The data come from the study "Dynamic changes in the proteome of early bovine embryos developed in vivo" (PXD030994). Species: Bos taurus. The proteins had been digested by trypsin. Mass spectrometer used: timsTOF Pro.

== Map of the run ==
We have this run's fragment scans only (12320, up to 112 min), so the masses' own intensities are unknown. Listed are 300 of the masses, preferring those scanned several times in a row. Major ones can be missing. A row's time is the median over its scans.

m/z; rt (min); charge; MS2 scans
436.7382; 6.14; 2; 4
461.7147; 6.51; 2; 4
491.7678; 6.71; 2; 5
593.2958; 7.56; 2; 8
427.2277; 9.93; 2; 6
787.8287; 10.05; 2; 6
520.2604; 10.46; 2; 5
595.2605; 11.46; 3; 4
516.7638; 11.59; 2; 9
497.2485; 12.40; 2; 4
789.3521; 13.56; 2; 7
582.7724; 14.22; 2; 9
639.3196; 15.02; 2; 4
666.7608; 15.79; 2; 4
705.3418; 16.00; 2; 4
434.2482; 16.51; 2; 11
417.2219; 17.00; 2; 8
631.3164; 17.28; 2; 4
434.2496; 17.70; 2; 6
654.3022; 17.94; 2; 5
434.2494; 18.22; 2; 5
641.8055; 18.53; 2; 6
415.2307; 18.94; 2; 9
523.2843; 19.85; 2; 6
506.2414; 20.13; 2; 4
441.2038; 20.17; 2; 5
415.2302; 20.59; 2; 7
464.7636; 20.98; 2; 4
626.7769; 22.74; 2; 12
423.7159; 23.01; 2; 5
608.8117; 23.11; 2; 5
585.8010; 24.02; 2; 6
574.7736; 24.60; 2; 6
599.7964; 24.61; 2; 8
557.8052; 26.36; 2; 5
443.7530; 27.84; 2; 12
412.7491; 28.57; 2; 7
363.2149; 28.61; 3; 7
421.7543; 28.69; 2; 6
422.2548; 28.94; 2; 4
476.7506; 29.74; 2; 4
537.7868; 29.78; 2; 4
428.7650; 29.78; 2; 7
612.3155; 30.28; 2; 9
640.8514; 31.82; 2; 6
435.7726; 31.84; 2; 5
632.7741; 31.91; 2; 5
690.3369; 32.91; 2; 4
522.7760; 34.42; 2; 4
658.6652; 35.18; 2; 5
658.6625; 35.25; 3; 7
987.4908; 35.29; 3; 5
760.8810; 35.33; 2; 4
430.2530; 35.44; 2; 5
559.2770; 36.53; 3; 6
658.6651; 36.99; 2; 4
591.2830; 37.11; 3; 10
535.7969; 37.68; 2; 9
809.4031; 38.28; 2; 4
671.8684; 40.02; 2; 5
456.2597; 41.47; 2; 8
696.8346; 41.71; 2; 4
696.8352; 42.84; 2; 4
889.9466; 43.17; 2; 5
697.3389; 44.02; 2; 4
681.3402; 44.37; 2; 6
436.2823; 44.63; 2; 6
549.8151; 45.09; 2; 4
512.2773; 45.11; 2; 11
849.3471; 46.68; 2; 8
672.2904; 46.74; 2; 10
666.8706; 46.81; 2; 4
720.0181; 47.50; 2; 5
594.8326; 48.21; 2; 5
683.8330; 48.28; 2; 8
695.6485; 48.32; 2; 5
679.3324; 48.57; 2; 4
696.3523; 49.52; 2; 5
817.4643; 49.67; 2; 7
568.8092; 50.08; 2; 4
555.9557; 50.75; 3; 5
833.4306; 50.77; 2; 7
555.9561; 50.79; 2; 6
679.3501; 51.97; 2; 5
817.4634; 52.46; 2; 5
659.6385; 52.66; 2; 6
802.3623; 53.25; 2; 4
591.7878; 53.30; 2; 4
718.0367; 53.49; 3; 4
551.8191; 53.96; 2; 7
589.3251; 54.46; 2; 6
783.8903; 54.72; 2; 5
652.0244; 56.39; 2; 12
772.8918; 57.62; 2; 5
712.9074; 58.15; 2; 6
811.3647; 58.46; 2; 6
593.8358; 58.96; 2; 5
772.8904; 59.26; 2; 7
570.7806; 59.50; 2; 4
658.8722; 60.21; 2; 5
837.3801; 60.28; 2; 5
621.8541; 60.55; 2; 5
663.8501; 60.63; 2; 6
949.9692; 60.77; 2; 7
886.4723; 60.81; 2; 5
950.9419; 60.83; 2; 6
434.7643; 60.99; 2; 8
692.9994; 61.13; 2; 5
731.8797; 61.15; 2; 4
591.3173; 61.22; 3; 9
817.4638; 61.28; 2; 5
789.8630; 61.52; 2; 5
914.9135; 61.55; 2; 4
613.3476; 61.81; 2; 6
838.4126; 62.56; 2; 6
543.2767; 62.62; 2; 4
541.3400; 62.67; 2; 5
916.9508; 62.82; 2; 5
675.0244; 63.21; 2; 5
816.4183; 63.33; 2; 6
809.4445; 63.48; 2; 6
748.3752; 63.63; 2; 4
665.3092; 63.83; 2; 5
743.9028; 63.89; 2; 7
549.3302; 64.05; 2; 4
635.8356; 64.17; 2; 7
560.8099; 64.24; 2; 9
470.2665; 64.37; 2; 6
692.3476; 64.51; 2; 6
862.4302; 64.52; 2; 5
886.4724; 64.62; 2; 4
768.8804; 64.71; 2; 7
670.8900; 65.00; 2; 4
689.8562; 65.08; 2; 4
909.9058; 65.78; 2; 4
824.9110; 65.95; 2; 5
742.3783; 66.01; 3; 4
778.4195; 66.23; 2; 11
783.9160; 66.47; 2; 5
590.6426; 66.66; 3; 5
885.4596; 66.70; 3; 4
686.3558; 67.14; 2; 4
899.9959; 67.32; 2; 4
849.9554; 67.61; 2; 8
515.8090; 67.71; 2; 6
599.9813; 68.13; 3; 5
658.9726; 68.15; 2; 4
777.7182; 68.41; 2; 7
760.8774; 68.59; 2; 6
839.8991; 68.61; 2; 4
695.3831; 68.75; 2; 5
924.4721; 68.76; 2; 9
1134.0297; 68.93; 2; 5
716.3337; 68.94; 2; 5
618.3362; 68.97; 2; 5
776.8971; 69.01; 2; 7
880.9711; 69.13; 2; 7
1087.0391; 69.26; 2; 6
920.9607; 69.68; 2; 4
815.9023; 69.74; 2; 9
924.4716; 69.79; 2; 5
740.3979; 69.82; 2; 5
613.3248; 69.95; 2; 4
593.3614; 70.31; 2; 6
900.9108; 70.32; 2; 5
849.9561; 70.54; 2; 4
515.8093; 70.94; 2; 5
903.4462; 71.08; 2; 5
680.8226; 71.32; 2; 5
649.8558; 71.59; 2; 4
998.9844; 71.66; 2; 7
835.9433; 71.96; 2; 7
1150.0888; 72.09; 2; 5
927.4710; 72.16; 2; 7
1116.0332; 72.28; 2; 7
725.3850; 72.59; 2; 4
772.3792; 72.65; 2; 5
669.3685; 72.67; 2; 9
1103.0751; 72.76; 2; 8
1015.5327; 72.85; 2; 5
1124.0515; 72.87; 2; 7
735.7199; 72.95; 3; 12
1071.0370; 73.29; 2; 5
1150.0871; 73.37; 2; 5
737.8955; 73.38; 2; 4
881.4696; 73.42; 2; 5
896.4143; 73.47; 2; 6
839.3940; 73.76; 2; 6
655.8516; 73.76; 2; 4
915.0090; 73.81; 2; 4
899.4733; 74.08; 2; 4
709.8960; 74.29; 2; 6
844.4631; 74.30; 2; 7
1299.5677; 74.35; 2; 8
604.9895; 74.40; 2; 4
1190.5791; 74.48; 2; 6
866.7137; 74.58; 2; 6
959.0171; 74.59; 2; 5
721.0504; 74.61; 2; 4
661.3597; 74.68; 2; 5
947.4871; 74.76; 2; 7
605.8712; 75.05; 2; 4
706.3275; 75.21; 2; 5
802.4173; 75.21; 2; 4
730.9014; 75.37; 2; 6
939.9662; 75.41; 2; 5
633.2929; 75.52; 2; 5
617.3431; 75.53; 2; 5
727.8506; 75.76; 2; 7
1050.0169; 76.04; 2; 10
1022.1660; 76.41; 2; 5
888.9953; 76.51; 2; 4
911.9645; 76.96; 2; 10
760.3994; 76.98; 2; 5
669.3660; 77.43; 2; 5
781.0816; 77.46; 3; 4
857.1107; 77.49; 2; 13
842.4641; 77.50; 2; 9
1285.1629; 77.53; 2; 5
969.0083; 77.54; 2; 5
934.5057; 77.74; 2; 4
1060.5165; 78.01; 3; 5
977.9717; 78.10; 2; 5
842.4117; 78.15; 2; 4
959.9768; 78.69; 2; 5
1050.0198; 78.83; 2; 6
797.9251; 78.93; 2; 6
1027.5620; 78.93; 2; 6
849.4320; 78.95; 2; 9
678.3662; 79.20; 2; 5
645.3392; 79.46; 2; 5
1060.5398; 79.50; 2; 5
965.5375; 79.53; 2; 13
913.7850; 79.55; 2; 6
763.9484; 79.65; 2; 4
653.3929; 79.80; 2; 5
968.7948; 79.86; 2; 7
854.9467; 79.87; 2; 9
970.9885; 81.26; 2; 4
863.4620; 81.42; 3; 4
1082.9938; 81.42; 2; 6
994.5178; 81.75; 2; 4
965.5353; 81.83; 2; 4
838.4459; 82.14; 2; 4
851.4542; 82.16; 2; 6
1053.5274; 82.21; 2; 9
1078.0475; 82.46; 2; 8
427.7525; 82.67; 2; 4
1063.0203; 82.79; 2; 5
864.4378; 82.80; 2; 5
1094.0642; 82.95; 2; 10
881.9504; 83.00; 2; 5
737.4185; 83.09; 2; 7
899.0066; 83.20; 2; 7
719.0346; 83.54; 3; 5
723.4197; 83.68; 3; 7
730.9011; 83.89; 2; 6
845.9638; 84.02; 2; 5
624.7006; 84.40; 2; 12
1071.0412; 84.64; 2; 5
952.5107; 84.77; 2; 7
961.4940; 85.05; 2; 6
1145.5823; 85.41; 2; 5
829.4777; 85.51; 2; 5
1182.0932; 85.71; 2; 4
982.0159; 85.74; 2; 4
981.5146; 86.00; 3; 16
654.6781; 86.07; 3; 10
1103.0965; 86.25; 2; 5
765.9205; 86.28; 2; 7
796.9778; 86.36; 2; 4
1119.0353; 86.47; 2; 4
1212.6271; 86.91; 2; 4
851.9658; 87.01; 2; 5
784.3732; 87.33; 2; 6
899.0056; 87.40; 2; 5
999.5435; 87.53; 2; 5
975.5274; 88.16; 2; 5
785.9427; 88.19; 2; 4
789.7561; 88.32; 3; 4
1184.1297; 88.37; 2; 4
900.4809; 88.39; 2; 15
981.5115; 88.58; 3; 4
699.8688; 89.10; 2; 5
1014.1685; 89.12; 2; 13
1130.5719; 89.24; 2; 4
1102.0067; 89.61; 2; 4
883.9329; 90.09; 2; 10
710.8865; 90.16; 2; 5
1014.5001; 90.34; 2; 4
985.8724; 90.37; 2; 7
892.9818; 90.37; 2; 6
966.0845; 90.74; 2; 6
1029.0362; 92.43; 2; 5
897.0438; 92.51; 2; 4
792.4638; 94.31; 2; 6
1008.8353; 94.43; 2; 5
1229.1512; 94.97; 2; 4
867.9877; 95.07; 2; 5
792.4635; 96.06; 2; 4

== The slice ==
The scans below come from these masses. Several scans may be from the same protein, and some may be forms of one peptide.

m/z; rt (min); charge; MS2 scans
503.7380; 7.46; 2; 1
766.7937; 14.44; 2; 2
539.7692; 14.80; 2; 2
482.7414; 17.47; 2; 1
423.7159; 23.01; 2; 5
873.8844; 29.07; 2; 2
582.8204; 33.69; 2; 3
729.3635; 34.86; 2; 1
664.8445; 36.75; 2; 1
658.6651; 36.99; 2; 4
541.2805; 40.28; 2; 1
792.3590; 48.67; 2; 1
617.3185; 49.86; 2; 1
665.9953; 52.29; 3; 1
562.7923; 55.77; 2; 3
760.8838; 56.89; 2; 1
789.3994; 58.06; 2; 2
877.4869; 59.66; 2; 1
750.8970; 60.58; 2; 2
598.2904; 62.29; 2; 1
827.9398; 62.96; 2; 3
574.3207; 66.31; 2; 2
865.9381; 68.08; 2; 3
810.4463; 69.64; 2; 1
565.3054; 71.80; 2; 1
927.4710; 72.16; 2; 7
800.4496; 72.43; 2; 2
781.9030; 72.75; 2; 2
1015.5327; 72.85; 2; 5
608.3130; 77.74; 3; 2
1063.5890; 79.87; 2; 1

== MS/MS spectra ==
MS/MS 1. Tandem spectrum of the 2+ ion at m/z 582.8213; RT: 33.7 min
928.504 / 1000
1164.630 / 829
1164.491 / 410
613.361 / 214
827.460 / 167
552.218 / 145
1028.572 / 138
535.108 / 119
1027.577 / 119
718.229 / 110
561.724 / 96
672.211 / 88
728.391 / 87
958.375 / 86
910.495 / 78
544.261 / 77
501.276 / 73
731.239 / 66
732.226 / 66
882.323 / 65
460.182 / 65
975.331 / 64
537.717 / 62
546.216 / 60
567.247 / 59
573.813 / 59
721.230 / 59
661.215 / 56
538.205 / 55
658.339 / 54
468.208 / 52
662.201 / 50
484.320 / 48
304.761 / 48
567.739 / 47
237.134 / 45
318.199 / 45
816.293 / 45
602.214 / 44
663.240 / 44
Best hit: HVTVDEVIPR - confident
Protein: Octanoyl-[acyl-carrier-protein]:protein N-octanoyltransferase LIPT2, mitochondrial (LIPT2, E1BI46)
Peaks accounted for: 237.134 [b2], 484.320 [y4], 573.813 [p-H2O++], 613.361 [y5], 728.391 [y6], 827.460 [y7], 910.495 [y8-H2O], 928.504 [y8], 1027.577 [y9], 1028.572 [y9 M+1], 1164.630 [p]

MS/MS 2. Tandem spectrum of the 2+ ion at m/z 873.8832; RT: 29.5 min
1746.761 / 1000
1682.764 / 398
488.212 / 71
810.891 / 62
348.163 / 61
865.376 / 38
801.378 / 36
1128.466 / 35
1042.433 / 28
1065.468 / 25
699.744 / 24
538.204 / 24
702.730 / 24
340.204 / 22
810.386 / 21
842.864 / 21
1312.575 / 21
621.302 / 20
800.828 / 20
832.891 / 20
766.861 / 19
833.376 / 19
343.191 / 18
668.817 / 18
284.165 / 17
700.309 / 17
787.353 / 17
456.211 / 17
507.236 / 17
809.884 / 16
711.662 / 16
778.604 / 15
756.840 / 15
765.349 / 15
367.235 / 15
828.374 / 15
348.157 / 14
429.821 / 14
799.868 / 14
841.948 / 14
Best hit: M[Oxidation]SLSALSEM[Dioxidation]ARDEMK - unlikely; else M[Oxidation]SLSALSEMARDEM[Dioxidation]K - unlikely
Too few site-determining ions to place the modification firmly.
Protein: NACHT, LRR and PYD domains-containing protein 5 (NLRP5, Q647I9), if the peptide is right
Fragments explained for the leading candidate: 348.157 [b3], 488.212 [b5-H2O], 700.309 [y12++], 756.840 [y13++], 800.828 [b14++], 865.376 [p-NH3++], 1128.466 [y9], 1312.575 [y11], 1746.761 [p]

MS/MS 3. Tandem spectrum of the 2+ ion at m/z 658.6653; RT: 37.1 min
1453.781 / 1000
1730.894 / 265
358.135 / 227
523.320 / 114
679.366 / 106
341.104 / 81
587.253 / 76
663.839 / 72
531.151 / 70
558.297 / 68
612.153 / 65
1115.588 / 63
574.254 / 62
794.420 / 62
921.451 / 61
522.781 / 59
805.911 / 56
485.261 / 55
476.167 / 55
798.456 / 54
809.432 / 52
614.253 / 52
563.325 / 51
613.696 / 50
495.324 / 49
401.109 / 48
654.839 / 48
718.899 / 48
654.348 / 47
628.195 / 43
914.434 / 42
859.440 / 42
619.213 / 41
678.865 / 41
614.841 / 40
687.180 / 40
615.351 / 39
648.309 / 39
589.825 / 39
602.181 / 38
Best hit: unidentified

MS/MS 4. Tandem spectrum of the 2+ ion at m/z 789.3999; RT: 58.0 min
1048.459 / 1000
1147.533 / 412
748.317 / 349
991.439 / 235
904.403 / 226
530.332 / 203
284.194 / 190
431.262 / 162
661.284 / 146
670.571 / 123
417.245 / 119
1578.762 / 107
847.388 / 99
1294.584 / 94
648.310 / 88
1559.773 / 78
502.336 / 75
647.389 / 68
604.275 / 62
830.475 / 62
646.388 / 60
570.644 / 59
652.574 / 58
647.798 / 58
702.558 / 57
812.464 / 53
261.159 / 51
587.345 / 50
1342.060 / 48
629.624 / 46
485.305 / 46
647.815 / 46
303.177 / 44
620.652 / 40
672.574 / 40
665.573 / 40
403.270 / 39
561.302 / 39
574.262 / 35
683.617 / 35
Best hit: GILFVGSGVSGGEDGAR - confident
Protein: 6-phosphogluconate dehydrogenase, decarboxylating (PGD, A0A3S5ZPM3)
Peaks accounted for: 261.159 [int. LF], 284.194 [b3], 303.177 [y3], 403.270 [a4], 417.245 [int. LFVG], 431.262 [b4], 502.336 [a5], 530.332 [b5], 574.262 [y13++], 587.345 [b6], 604.275 [y6], 647.798 [y14++], 661.284 [y7], 748.317 [y8], 812.464 [b9-H2O], 830.475 [b9], 847.388 [y9], 904.403 [y10], 991.439 [y11], 1048.459 [y12], 1147.533 [y13], 1294.584 [y14]

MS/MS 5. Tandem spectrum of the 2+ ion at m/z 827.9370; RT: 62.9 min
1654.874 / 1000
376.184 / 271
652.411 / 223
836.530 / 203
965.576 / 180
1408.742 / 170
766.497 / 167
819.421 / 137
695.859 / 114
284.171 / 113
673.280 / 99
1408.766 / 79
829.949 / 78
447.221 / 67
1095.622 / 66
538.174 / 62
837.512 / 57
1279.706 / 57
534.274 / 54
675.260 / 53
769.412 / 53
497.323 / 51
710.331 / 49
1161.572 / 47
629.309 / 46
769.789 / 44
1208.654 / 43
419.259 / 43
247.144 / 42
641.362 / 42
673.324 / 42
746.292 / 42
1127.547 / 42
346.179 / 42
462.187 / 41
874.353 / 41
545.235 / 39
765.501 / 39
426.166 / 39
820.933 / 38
Best hit: VFEANEEALGVVLHK - confident
Protein: Mitochondrial import inner membrane translocase subunit TIM44 (TIMM44, E1B844)
Peaks accounted for: 247.144 [b2], 284.171 [y2], 376.184 [b3], 447.221 [b4], 652.411 [y6], 673.280 [b6-NH3], 695.859 [y13-H2O++], 765.501 [y7], 769.412 [y14-H2O++], 819.421 [p-NH3++], 836.530 [y8], 965.576 [y9], 1208.654 [y11], 1279.706 [y12], 1408.742 [y13], 1654.874 [p]

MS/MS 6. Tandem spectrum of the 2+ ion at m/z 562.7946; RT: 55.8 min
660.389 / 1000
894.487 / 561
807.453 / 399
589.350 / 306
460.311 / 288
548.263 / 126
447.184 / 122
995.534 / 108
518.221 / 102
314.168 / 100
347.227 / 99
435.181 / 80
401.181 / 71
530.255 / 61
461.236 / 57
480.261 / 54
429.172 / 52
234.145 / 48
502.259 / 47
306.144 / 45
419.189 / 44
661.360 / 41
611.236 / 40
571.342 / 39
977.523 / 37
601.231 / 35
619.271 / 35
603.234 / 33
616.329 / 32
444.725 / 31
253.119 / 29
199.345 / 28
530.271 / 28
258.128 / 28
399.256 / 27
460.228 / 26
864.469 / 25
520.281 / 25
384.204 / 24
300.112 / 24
Best hit: ETSFAELISK - confident
Protein: NACHT, LRR and PYD domains-containing protein 5 (NLRP5, Q647I9)
Peaks accounted for: 234.145 [y2], 300.112 [b3-H2O], 306.144 [int. SFA], 314.168 [int. AEL], 347.227 [y3], 447.184 [b4-H2O], 460.311 [y4], 461.236 [int. FAEL], 518.221 [b5-H2O], 571.342 [y5-H2O], 589.350 [y5], 660.389 [y6], 807.453 [y7], 894.487 [y8], 977.523 [y9-H2O], 995.534 [y9]

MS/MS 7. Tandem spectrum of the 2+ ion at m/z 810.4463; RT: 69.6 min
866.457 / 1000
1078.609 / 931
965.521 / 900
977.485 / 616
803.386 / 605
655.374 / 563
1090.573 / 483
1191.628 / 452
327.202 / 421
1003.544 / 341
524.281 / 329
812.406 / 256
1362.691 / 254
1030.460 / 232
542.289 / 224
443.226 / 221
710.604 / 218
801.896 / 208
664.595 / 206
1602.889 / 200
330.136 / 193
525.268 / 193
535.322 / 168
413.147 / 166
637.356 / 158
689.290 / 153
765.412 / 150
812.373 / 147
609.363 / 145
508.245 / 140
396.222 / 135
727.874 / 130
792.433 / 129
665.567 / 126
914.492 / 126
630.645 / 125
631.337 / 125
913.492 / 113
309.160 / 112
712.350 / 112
Best hit: LVNSQLVTTEAGFLK - probable
Protein: Beta-galactoside alpha-2,6-sialyltransferase 1 (St6 Gal I, O18974)
Peaks accounted for: 327.202 [b3], 396.222 [b4-H2O], 524.281 [b5-H2O], 525.268 [b5-NH3], 535.322 [y5], 542.289 [b5], 637.356 [b6-H2O], 655.374 [b6], 765.412 [y7], 866.457 [y8], 965.521 [y9], 1078.609 [y10]

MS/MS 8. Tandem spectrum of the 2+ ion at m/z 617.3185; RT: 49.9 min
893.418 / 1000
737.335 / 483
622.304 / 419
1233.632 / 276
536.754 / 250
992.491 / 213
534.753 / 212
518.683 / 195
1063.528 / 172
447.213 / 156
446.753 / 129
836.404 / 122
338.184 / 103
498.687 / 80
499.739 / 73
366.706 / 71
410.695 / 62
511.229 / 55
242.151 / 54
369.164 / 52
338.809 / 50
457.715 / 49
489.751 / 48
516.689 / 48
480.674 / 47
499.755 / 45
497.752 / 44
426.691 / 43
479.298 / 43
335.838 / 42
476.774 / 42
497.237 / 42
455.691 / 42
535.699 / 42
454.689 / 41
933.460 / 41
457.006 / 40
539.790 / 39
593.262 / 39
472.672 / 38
Best hit: GLAVGVDFHYR - confident
Protein: Low-density lipoprotein receptor-related protein 2 (LRP2, F1N6H1)
Peaks accounted for: 242.151 [b3], 338.184 [y2], 447.213 [y7++], 479.298 [b6-H2O], 622.304 [y4], 737.335 [y5], 836.404 [y6], 893.418 [y7], 992.491 [y8], 1063.528 [y9], 1233.632 [p]

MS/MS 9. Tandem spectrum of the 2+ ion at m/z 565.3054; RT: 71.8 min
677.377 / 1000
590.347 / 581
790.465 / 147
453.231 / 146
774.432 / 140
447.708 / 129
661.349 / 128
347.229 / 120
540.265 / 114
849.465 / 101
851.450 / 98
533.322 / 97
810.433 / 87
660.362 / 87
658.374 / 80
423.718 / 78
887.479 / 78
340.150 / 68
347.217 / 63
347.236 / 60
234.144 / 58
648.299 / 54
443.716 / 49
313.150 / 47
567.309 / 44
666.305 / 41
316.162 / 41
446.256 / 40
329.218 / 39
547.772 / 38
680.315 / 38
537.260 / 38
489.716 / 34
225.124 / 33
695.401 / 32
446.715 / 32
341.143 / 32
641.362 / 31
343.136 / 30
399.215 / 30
Best hit: [Gln->pyro-Glu]-QLDLSGSVLSK - confident
Protein: NACHT, LRR and PYD domains-containing protein 5 (NLRP5, Q647I9)
Peaks accounted for: 225.124 [b2], 234.144 [y2], 329.218 [y3-H2O], 340.150 [b3], 347.229 [y3], 453.231 [b4], 533.322 [y5], 540.265 [b5], 590.347 [y6], 660.362 [y7-NH3], 666.305 [b7-H2O], 677.377 [y7], 790.465 [y8], 887.479 [y9-H2O]

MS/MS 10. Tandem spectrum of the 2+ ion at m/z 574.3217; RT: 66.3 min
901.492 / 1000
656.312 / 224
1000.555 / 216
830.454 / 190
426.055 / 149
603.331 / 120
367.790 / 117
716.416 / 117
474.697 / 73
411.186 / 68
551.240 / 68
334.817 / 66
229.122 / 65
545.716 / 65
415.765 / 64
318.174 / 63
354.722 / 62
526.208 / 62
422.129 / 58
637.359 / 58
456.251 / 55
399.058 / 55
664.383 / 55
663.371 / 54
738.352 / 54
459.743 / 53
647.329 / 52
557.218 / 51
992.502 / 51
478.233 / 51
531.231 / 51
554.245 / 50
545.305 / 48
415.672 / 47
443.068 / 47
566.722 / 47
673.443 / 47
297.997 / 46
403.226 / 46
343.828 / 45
Best hit: FVANIEDIVK - confident
Protein: UDP-glucose ceramide glucosyltransferase-like 1 (UGGT2, A0AAA9RVW3)
Peaks accounted for: 545.305 [b5], 603.331 [y5], 716.416 [y6], 830.454 [y7], 901.492 [y8], 1000.555 [y9]

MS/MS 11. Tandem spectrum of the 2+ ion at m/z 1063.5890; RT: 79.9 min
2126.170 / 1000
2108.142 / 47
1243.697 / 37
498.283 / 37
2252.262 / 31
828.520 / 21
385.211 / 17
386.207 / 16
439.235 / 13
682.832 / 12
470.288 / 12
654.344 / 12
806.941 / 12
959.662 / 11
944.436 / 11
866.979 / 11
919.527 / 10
Best hit: AAELIANSLATAGDGLIELRK - possible
Protein: Prohibitin 1 (PHB1, Q3T165), if the peptide is right
Peaks accounted for: 385.211 [b4], 498.283 [b5], 828.520 [y7], 919.527 [y18-NH3++], 1243.697 [y12], 2126.170 [p]

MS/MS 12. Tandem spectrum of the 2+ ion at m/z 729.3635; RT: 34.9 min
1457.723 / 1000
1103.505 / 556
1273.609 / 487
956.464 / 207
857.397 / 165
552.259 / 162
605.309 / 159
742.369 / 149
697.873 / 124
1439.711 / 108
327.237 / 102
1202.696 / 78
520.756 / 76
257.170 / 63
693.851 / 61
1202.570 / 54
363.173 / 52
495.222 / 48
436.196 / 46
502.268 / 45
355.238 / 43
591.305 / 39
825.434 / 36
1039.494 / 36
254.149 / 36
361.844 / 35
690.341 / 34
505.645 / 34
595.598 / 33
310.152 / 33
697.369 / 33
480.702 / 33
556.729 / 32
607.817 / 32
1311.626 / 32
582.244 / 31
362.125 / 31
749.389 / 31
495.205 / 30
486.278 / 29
Best hit: ALAVM[Oxidation]VDHLESEK - confident
Protein: Cytoskeleton-associated protein 5 (CKAP5, A0AAA9T894)
Peaks accounted for: 327.237 [a4], 355.238 [b4], 363.173 [y6-NH3++], 495.222 [int. DHLE], 502.268 [b5], 552.259 [y9++], 605.309 [y5], 693.851 [y12++], 697.369 [p-CH4SO++], 742.369 [y6], 857.397 [y7], 956.464 [y8], 1103.505 [y9], 1202.570 [y10], 1273.609 [y11], 1311.626 [b12], 1457.723 [p]

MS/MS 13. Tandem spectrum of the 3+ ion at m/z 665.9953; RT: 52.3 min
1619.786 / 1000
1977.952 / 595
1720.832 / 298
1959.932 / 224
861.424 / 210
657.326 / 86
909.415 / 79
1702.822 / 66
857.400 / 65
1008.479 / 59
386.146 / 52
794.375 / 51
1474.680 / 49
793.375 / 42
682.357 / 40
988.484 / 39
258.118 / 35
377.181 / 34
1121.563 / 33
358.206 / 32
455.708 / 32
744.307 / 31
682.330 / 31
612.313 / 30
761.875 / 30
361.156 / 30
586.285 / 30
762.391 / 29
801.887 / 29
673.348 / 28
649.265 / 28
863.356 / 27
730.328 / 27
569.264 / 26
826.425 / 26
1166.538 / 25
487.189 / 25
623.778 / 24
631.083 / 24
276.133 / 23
Best hit: QFTPC[Carbamidomethyl]QLLVDHANNPNK - confident
Protein: enoyl-CoA hydratase (HADHA, A0A3Q1NDR1)
Peaks accounted for: 258.118 [b2-H2O], 276.133 [b2], 358.206 [y3], 377.181 [b3], 386.146 [int. PC[Carbamidomethyl]Q], 569.264 [y5-NH3], 586.285 [y5], 612.313 [int. PC[Carbamidomethyl]QLL], 657.326 [y6], 673.348 [y12-NH3++], 744.307 [b6-H2O], 761.875 [y13++], 794.375 [y7], 801.887 [y14-NH3++], 857.400 [b7-H2O], 909.415 [y8], 988.484 [b8], 1008.479 [y9], 1121.563 [y10], 1619.786 [y14], 1702.822 [y15-H2O], 1720.832 [y15]

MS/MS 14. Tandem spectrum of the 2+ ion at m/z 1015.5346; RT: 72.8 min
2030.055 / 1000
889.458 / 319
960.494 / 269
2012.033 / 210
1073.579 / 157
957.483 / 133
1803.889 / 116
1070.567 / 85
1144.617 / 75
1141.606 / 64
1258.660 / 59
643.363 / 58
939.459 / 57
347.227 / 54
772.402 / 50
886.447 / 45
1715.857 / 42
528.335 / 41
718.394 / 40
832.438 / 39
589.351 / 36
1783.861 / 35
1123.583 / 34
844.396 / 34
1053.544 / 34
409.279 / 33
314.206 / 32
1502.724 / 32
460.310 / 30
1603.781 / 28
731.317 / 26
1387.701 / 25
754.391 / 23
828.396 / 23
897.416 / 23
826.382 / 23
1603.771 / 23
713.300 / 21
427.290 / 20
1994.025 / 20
Best hit: LISLTDENALAGNEELTVK - confident
Protein: Endoplasmin (HSP90B1, Q95M18)
Peaks accounted for: 314.206 [b3], 347.227 [y3], 409.279 [b4-H2O], 427.290 [b4], 460.310 [y4], 528.335 [b5], 589.351 [y5], 643.363 [b6], 718.394 [y6], 754.391 [b7-H2O], 772.402 [b7], 832.438 [y7], 886.447 [b8], 889.458 [y8], 957.483 [b9], 960.494 [y9], 1053.544 [b10-NH3], 1070.567 [b10], 1073.579 [y10], 1123.583 [b11-H2O], 1141.606 [b11], 1144.617 [y11], 1258.660 [y12], 1387.701 [y13], 1502.724 [y14], 1603.781 [y15], 1803.889 [y17], 2030.055 [p]

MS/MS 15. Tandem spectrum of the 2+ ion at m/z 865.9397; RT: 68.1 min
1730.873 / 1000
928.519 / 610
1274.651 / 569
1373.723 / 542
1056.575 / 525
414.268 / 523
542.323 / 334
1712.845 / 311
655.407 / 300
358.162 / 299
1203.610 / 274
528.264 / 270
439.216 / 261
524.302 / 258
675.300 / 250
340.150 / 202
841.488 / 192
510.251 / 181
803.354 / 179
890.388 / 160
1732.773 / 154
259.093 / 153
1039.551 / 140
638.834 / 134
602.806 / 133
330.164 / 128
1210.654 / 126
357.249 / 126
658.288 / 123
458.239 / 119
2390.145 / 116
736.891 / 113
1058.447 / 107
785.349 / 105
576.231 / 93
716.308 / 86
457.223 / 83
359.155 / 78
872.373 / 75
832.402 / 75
Best hit: EEVVAM[Oxidation]QSWLQGPLK - confident
Protein: Glutathione S-transferase P (GSTP1, P28801)
Peaks accounted for: 259.093 [b2], 330.164 [a3], 340.150 [b3-H2O], 357.249 [y3], 358.162 [b3], 414.268 [y4], 439.216 [b4-H2O], 457.223 [b4], 510.251 [b5-H2O], 528.264 [b5], 542.323 [y5], 655.407 [y6], 675.300 [b6], 736.891 [y13++], 785.349 [b7-H2O], 803.354 [b7], 841.488 [y7], 872.373 [b8-H2O], 890.388 [b8], 928.519 [y8], 1039.551 [y9-NH3], 1056.575 [y9], 1058.447 [b9-H2O], 1203.610 [y10], 1210.654 [y11-CH4SO], 1274.651 [y11], 1373.723 [y12], 1730.873 [p]

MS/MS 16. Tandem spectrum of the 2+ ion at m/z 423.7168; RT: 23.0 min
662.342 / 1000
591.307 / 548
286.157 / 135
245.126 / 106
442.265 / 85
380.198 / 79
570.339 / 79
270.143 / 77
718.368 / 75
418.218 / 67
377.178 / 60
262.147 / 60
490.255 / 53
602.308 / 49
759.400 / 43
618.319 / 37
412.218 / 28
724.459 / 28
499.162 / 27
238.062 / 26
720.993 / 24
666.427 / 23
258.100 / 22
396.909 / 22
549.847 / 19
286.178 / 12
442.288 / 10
Best hit: SPAMERR - likely
Protein: Voltage-dependent P/Q-type calcium channel subunit alpha (CACNA1A, A0AAA9RZH4), if the peptide is right
Peaks accounted for: 380.198 [y6++], 591.307 [y4], 662.342 [y5], 759.400 [y6]

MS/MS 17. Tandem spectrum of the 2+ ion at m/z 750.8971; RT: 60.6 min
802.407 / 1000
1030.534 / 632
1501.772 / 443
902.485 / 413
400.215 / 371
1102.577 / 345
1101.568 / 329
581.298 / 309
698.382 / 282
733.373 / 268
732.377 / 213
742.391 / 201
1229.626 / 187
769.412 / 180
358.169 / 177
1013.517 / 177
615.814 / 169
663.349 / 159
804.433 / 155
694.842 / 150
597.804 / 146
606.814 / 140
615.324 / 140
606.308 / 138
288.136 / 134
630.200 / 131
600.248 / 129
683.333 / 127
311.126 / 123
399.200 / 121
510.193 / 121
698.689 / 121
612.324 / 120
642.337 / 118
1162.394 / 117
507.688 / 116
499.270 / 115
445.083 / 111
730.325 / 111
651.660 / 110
Best hit: LSAQAQVAEDILDK - probable
Protein: GTPase-activating protein and VPS9 domain-containing protein 1 (GAPVD1, A5D794)
Peaks accounted for: 358.169 [int. SAQA], 400.215 [b4], 581.298 [b6-H2O], 606.308 [y11-H2O++], 606.814 [y11-NH3++], 615.324 [y11++], 642.337 [y12-NH3++], 698.382 [b7], 732.377 [y6], 742.391 [p-NH3++], 769.412 [b8], 902.485 [y8], 1013.517 [y9-NH3], 1030.534 [y9], 1101.568 [y10], 1102.577 [y10 M+1], 1229.626 [y11]

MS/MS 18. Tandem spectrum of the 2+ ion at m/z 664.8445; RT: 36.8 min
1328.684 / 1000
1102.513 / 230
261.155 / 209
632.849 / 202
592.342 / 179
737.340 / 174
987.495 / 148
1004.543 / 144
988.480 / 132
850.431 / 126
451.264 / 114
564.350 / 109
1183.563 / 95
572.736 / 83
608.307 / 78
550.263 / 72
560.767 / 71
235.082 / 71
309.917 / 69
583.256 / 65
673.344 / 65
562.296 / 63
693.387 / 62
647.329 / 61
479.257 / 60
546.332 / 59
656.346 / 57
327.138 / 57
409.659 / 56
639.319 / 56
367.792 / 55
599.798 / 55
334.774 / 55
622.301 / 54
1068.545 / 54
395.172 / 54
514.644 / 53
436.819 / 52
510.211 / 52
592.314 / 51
Best hit: ILDHLTM[Oxidation]IDNK - confident
Protein: Cytoskeleton-associated protein 5 (CKAP5, A0AAA9T894)
Peaks accounted for: 261.155 [y2], 451.264 [a4], 479.257 [b4], 564.350 [a5], 592.342 [b5], 599.798 [y10-NH3++], 608.307 [y10++], 632.849 [p-CH4SO++], 656.346 [p-NH3++], 693.387 [b6], 737.340 [y6], 850.431 [y7], 987.495 [y8], 1004.543 [b9-CH4SO], 1068.545 [b9], 1102.513 [y9], 1328.684 [p]

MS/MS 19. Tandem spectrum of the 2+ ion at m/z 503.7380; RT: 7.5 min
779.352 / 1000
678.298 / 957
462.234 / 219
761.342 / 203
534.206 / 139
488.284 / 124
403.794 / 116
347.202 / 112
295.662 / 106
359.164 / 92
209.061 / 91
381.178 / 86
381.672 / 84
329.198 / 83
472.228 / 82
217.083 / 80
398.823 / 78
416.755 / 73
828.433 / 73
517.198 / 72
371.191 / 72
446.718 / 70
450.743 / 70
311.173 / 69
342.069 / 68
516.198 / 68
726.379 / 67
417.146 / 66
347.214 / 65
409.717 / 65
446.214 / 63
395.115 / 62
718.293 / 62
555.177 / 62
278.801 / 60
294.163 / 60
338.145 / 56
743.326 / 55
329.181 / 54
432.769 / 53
Best hit: GGLTSEDTAR - probable
Protein: Octanoyl-[acyl-carrier-protein]:protein N-octanoyltransferase LIPT2, mitochondrial (LIPT2, E1BI46)
Peaks accounted for: 311.173 [b4-H2O], 329.181 [b4], 329.198 [y3-H2O], 347.202 [y3], 381.178 [y7-H2O++], 381.672 [y7-NH3++], 446.718 [y8++], 462.234 [y4], 678.298 [y6], 743.326 [b8-H2O], 761.342 [b8], 779.352 [y7]

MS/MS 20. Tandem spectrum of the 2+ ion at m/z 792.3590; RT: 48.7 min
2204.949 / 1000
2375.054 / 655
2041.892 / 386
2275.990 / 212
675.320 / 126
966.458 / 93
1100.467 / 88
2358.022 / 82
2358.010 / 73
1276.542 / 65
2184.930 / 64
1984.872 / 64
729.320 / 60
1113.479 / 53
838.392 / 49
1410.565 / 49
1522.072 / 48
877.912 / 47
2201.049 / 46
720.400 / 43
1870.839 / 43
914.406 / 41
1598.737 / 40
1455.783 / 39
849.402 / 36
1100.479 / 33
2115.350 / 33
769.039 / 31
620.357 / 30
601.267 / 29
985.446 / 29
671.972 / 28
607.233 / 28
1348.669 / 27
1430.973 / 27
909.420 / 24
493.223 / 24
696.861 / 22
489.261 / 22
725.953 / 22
Best hit: no reliable match

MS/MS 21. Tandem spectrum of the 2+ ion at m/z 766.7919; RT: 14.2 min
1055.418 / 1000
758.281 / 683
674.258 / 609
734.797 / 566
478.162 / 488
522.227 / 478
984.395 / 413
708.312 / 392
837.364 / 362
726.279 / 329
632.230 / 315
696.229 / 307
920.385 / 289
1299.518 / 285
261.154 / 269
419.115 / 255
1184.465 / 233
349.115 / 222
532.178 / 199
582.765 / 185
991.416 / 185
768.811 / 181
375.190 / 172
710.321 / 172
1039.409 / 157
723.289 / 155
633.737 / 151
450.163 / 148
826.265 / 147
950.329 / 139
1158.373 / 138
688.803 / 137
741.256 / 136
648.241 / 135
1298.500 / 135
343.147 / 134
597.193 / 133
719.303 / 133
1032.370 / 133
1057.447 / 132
Best hit: SM[Oxidation]NEAM[Dioxidation]EWMNNK - possible; else SM[Oxidation]NEAMEWM[Dioxidation]NNK - unlikely; else SM[Oxidation]NEAMEW[Dioxidation]MNNK - unlikely
Too few site-determining ions to place the modification firmly.
Protein: Heat shock 70 kDa protein 4 (HSPA4, E1BBY7)
Fragments explained for the leading candidate: 261.154 [y2], 349.115 [b3], 375.190 [y3], 450.163 [a4], 478.162 [b4], 532.178 [b5-NH3], 723.289 [y11++], 758.281 [p-NH3++], 984.395 [y7], 1055.418 [y8], 1158.373 [b9], 1184.465 [y9], 1298.500 [y10]

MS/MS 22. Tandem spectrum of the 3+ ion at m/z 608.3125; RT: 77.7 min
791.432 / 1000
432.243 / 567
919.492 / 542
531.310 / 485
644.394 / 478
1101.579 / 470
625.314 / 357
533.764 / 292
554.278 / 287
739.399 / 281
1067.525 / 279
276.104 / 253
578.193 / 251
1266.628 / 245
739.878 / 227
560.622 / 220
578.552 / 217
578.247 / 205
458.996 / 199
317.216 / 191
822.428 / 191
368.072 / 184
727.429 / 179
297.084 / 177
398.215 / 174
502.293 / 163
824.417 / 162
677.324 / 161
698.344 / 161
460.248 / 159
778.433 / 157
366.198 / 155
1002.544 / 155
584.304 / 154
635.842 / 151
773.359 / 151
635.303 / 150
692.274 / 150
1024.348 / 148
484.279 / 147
Best hit: NLVTETVM[Oxidation]QM[Oxidation]LVDVAK - confident
Protein: Glucose-6-phosphate isomerase (GPI, Q3ZBD7)
Peaks accounted for: 317.216 [y3], 432.243 [y4], 460.248 [y8++], 531.310 [y5], 533.764 [y9++], 625.314 [y11-NH3++], 644.394 [y6], 698.344 [y12++], 727.429 [y7-CH4SO], 739.399 [b7-H2O], 791.432 [y7], 919.492 [y8], 1266.628 [y11]

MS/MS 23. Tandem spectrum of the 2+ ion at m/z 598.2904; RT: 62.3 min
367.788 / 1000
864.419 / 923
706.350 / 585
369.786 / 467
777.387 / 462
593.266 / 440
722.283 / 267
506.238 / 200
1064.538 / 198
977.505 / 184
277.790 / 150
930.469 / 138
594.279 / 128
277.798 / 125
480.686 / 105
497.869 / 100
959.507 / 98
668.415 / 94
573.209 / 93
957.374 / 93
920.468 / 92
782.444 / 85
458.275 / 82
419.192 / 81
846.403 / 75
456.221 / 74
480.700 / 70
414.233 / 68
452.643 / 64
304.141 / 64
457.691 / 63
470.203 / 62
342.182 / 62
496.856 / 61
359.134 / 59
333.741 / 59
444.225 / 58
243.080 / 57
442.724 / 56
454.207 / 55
Best hit: MSLSALSEMAR - confident
Protein: NACHT, LRR and PYD domains-containing protein 5 (NLRP5, Q647I9)
Peaks accounted for: 419.192 [b4], 506.238 [y4], 593.266 [y5], 706.350 [y6], 777.387 [y7], 846.403 [y8-H2O], 864.419 [y8], 977.505 [y9], 1064.538 [y10]

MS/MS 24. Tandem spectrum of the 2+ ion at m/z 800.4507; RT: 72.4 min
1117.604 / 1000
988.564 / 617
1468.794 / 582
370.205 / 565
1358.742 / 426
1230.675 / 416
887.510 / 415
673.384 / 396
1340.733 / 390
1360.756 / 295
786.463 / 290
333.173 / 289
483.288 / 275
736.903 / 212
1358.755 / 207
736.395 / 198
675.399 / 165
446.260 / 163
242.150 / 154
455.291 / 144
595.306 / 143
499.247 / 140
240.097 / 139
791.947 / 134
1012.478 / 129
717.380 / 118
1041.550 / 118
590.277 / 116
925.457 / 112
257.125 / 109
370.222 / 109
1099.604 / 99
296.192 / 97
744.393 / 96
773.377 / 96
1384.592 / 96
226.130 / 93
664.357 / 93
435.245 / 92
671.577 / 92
Best hit: IQQIETTLNILDAK - confident
Protein: WASH complex subunit 3 (WASHC3, Q05B58)
Peaks accounted for: 242.150 [b2], 257.125 [int. QQ], 333.173 [y3], 370.205 [b3], 446.260 [y4], 455.291 [a4], 483.288 [b4], 499.247 [int. QQIE], 595.306 [b5-NH3], 673.384 [y6], 786.463 [y7], 791.947 [p-NH3++], 887.510 [y8], 988.564 [y9], 1041.550 [b9], 1099.604 [y10-H2O], 1117.604 [y10], 1230.675 [y11], 1340.733 [y12-H2O], 1358.755 [y12], 1468.794 [y13-H2O]

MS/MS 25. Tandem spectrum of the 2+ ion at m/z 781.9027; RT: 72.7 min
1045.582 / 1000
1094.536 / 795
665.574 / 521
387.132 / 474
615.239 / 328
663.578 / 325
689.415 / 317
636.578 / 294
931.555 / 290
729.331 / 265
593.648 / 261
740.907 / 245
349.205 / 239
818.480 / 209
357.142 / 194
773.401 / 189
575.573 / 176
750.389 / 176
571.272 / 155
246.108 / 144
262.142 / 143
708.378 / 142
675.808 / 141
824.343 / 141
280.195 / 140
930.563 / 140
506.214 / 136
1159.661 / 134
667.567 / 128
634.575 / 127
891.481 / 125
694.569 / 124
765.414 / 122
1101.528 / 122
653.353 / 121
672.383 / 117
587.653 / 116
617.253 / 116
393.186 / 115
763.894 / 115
Best hit: EQM[Oxidation]IDLQNLLTTK - confident
Protein: U3 small nucleolar RNA-associated protein 14 homolog A (UTP14A, Q3T0Q8)
Peaks accounted for: 349.205 [y3], 387.132 [b3-H2O], 615.239 [b5-H2O], 653.353 [y11++], 672.383 [y6-NH3], 689.415 [y6], 708.378 [y12-H2O++], 773.401 [p-NH3++], 930.563 [y8], 1045.582 [y9], 1101.528 [b9]

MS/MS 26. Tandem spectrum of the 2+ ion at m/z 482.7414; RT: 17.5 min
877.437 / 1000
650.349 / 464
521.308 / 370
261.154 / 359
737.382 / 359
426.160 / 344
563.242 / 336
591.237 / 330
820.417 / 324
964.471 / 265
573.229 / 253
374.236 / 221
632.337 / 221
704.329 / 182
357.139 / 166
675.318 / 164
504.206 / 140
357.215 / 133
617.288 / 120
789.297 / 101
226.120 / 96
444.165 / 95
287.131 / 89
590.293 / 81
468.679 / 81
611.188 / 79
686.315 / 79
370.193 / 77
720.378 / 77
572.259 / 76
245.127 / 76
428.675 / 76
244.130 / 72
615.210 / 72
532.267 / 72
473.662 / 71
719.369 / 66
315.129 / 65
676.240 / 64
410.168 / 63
Best hit: SGT[Dehydrated]SEFLNK - probable
Protein: Endoplasmin (HSP90B1, Q95M18)
Peaks accounted for: 244.130 [y2-NH3], 261.154 [y2], 315.129 [b4], 357.139 [int. GT[Dehydrated]SE], 357.215 [y3-NH3], 374.236 [y3], 426.160 [b5-H2O], 444.165 [b5], 521.308 [y4], 563.242 [a6], 573.229 [b6-H2O], 591.237 [b6], 632.337 [y5-H2O], 650.349 [y5], 686.315 [b7-H2O], 704.329 [b7], 719.369 [y6-H2O], 737.382 [y6], 820.417 [y7], 877.437 [y8], 964.471 [p]

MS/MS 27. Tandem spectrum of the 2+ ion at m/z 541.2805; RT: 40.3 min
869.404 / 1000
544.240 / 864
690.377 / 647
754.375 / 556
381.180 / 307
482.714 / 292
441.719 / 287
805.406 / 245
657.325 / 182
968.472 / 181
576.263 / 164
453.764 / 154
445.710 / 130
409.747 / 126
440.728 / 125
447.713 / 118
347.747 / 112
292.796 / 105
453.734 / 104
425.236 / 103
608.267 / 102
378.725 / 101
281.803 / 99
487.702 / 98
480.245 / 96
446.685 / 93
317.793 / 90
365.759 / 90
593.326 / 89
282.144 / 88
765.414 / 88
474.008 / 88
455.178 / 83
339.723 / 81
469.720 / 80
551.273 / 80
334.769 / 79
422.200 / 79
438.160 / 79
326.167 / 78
Best hit: LVDPLYSM[Oxidation]K - confident
Protein: Glucosamine-6-phosphate deaminase 2 (GNPDA2, Q17QL1)
Peaks accounted for: 326.167 [int. DPL], 381.180 [y3], 425.236 [b4], 480.245 [y4-CH4SO], 544.240 [y4], 593.326 [y5-CH4SO], 657.325 [y5], 690.377 [y6-CH4SO], 754.375 [y6], 805.406 [y7-CH4SO], 869.404 [y7], 968.472 [y8]

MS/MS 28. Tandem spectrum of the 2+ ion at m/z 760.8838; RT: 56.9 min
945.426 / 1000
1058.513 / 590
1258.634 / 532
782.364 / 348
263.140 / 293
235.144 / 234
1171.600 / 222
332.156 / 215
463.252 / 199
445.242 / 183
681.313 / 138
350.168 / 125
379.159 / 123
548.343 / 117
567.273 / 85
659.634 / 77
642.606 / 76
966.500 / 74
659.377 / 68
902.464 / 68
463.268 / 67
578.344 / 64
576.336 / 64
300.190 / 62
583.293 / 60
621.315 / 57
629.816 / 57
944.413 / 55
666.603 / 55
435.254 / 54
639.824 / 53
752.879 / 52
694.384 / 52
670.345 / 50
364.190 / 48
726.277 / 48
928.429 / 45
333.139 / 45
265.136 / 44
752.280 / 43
Best hit: YVSLIYTNYEAGK - confident
Protein: Glutathione S-transferase P (GSTP1, P28801)
Peaks accounted for: 235.144 [a2], 263.140 [b2], 300.190 [int. VSL], 332.156 [b3-H2O], 350.168 [b3], 379.159 [int. YTN], 445.242 [b4-H2O], 463.252 [b4], 548.343 [a5], 567.273 [y5], 576.336 [b5], 629.816 [y11++], 670.345 [y12-H2O++], 681.313 [y6], 782.364 [y7], 945.426 [y8], 1058.513 [y9], 1171.600 [y10], 1258.634 [y11]

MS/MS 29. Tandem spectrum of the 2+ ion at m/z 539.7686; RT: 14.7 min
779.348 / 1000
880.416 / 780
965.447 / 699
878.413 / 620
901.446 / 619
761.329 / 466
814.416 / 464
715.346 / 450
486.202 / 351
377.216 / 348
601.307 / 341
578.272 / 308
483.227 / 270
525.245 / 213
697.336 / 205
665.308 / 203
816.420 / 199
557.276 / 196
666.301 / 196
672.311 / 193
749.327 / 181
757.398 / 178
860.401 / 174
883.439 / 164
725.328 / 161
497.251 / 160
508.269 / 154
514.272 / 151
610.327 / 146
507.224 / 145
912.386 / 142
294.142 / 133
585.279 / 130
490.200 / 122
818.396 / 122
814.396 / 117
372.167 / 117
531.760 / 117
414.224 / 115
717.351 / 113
Best hit: LSVNSHFM[Oxidation]K - confident
Protein: Acyl carrier protein, mitochondrial (NDUFAB1, P52505)
Peaks accounted for: 372.167 [int. SHF], 377.216 [y3-CH4SO], 483.227 [y8++], 514.272 [y4-CH4SO], 578.272 [y4], 601.307 [y5-CH4SO], 665.308 [y5], 715.346 [y6-CH4SO], 761.329 [y6-H2O], 779.348 [y6], 814.416 [y7-CH4SO], 860.401 [y7-H2O], 878.413 [y7], 901.446 [y8-CH4SO], 965.447 [y8]

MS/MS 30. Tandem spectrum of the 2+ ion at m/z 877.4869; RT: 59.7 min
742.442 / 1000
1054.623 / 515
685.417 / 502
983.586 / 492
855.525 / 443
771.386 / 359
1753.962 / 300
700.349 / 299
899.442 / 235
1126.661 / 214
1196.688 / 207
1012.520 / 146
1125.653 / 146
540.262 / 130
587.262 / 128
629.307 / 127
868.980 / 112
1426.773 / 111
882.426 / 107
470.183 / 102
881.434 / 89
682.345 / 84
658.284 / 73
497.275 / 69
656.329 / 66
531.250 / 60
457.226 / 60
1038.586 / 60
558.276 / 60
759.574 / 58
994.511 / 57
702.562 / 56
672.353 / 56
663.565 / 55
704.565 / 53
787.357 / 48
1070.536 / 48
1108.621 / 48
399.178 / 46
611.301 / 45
Best hit: VIDETAAAQLGPTQIVK - confident
Protein: BPI fold-containing family B member 1 (BPIFB1, Q8SPF8)
Peaks accounted for: 457.226 [b4], 540.262 [b5-H2O], 558.276 [b5], 611.301 [b6-H2O], 629.307 [b6], 672.353 [a7], 682.345 [b7-H2O], 685.417 [y6], 700.349 [b7], 742.442 [y7], 771.386 [b8], 855.525 [y8], 868.980 [p-NH3++], 881.434 [b9-H2O], 882.426 [b9-NH3], 899.442 [b9], 983.586 [y9], 994.511 [b10-H2O], 1012.520 [b10], 1054.623 [y10], 1108.621 [y11-NH3], 1125.653 [y11], 1196.688 [y12], 1426.773 [y14], 1753.962 [p]

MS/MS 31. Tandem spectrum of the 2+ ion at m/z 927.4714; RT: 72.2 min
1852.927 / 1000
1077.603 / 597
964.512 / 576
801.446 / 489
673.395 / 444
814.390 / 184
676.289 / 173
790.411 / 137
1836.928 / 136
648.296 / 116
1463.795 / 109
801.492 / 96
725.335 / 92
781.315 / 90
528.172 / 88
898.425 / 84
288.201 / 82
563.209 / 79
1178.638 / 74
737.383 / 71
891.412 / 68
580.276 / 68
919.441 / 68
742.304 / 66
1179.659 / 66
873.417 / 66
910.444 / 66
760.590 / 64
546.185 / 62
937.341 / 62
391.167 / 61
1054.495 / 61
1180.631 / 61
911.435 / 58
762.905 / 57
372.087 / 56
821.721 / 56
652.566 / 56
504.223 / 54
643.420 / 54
Best hit: FQDGDLTLYQSNAILR - confident
Protein: Glutathione S-transferase P (GSTP1, P28801)
Peaks accounted for: 288.201 [y2], 391.167 [b3], 546.185 [b5-NH3], 563.209 [b5], 648.296 [a6], 673.395 [y6], 676.289 [b6], 801.446 [y7], 964.512 [y8], 1077.603 [y9], 1178.638 [y10], 1463.795 [y13]

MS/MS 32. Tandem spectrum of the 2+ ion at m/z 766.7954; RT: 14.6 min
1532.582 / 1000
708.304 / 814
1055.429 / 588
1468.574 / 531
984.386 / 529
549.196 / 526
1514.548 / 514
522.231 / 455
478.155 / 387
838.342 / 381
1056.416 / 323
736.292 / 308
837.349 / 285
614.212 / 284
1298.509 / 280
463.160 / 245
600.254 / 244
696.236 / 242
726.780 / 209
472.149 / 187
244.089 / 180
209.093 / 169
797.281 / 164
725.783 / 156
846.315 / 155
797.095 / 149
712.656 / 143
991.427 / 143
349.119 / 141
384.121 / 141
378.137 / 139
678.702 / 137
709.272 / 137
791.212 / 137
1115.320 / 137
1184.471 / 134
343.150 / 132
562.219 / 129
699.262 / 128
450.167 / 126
Best hit: SM[Oxidation]NEAMEWM[Dioxidation]NNK - unlikely; else SM[Oxidation]NEAM[Dioxidation]EWMNNK - unlikely
Too few site-determining ions to place the modification firmly.
Protein: Heat shock 70 kDa protein 4 (HSPA4, E1BBY7), if the peptide is right
Fragments explained for the leading candidate: 349.119 [b3], 450.167 [a4], 478.155 [b4], 549.196 [b5], 984.386 [y7], 1055.429 [y8], 1184.471 [y9], 1298.509 [y10], 1532.582 [p]

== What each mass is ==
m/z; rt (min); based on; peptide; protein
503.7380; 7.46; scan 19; GGLTSEDTAR; LIPT2
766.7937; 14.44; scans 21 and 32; SM[Oxidation]NEAM[Dioxidation]EWMNNK (site uncertain); HSPA4
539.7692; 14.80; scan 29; LSVNSHFM[Oxidation]K; NDUFAB1
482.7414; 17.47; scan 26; SGT[Dehydrated]SEFLNK; HSP90B1
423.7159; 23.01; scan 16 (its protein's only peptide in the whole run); SPAMERR (uncertain); CACNA1A, if the peptide is right (rests on one peptide)
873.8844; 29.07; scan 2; M[Oxidation]SLSALSEM[Dioxidation]ARDEMK (only a guess); NLRP5, if the peptide is right
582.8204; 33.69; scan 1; HVTVDEVIPR; LIPT2
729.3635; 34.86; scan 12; ALAVM[Oxidation]VDHLESEK; CKAP5
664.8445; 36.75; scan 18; ILDHLTM[Oxidation]IDNK; CKAP5
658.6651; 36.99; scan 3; not assigned; -
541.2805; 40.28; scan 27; LVDPLYSM[Oxidation]K; GNPDA2
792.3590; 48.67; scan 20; not assigned; -
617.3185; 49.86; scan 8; GLAVGVDFHYR; LRP2
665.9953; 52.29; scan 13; QFTPC[Carbamidomethyl]QLLVDHANNPNK; HADHA
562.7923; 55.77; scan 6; ETSFAELISK; NLRP5
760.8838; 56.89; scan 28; YVSLIYTNYEAGK; GSTP1
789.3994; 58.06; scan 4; GILFVGSGVSGGEDGAR; PGD
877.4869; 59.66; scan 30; VIDETAAAQLGPTQIVK; BPIFB1
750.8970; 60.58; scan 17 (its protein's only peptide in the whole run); LSAQAQVAEDILDK; GAPVD1 (rests on one peptide)
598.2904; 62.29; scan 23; MSLSALSEMAR; NLRP5
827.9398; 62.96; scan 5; VFEANEEALGVVLHK; TIMM44
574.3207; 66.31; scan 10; FVANIEDIVK; UGGT2
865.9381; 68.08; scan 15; EEVVAM[Oxidation]QSWLQGPLK; GSTP1
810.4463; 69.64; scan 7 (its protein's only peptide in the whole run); LVNSQLVTTEAGFLK; St6 Gal I (rests on one peptide)
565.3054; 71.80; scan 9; [Gln->pyro-Glu]-QLDLSGSVLSK; NLRP5
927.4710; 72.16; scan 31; FQDGDLTLYQSNAILR; GSTP1
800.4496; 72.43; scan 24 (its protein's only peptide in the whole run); IQQIETTLNILDAK; WASHC3 (rests on one peptide)
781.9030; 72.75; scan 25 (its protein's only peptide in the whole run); EQM[Oxidation]IDLQNLLTTK; UTP14A (rests on one peptide)
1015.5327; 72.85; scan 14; LISLTDENALAGNEELTVK; HSP90B1
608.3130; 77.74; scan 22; NLVTETVM[Oxidation]QM[Oxidation]LVDVAK; GPI
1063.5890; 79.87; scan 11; AAELIANSLATAGDGLIELRK (uncertain); PHB1, if the peptide is right

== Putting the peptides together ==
- Scans 1 and 19: 2 peptides of Octanoyl-[acyl-carrier-protein]:protein N-octanoyltransferase LIPT2, mitochondrial (LIPT2, E1BI46). These scans cover residues 57-66 and 196-205 of its 225 residues.
- Scans 6, 9 and 23: 3 peptides of NACHT, LRR and PYD domains-containing protein 5 (NLRP5, Q647I9). These scans cover residues 82-92, 229-238 and 684-694 of its 1098 residues. Scan 2 may belong here too.
- Scans 12 and 18: 2 peptides of Cytoskeleton-associated protein 5 (CKAP5, A0AAA9T894). These scans cover residues 1223-1235 and 1775-1785 of its 2031 residues.
- Scans 14 and 26: 2 peptides of Endoplasmin (HSP90B1, Q95M18). These scans cover residues 117-135 and 169-177 of its 804 residues.
- Scans 15, 28 and 31: 3 peptides of Glutathione S-transferase P (GSTP1, P28801). These scans cover residues 31-45, 56-71 and 104-116 of its 210 residues.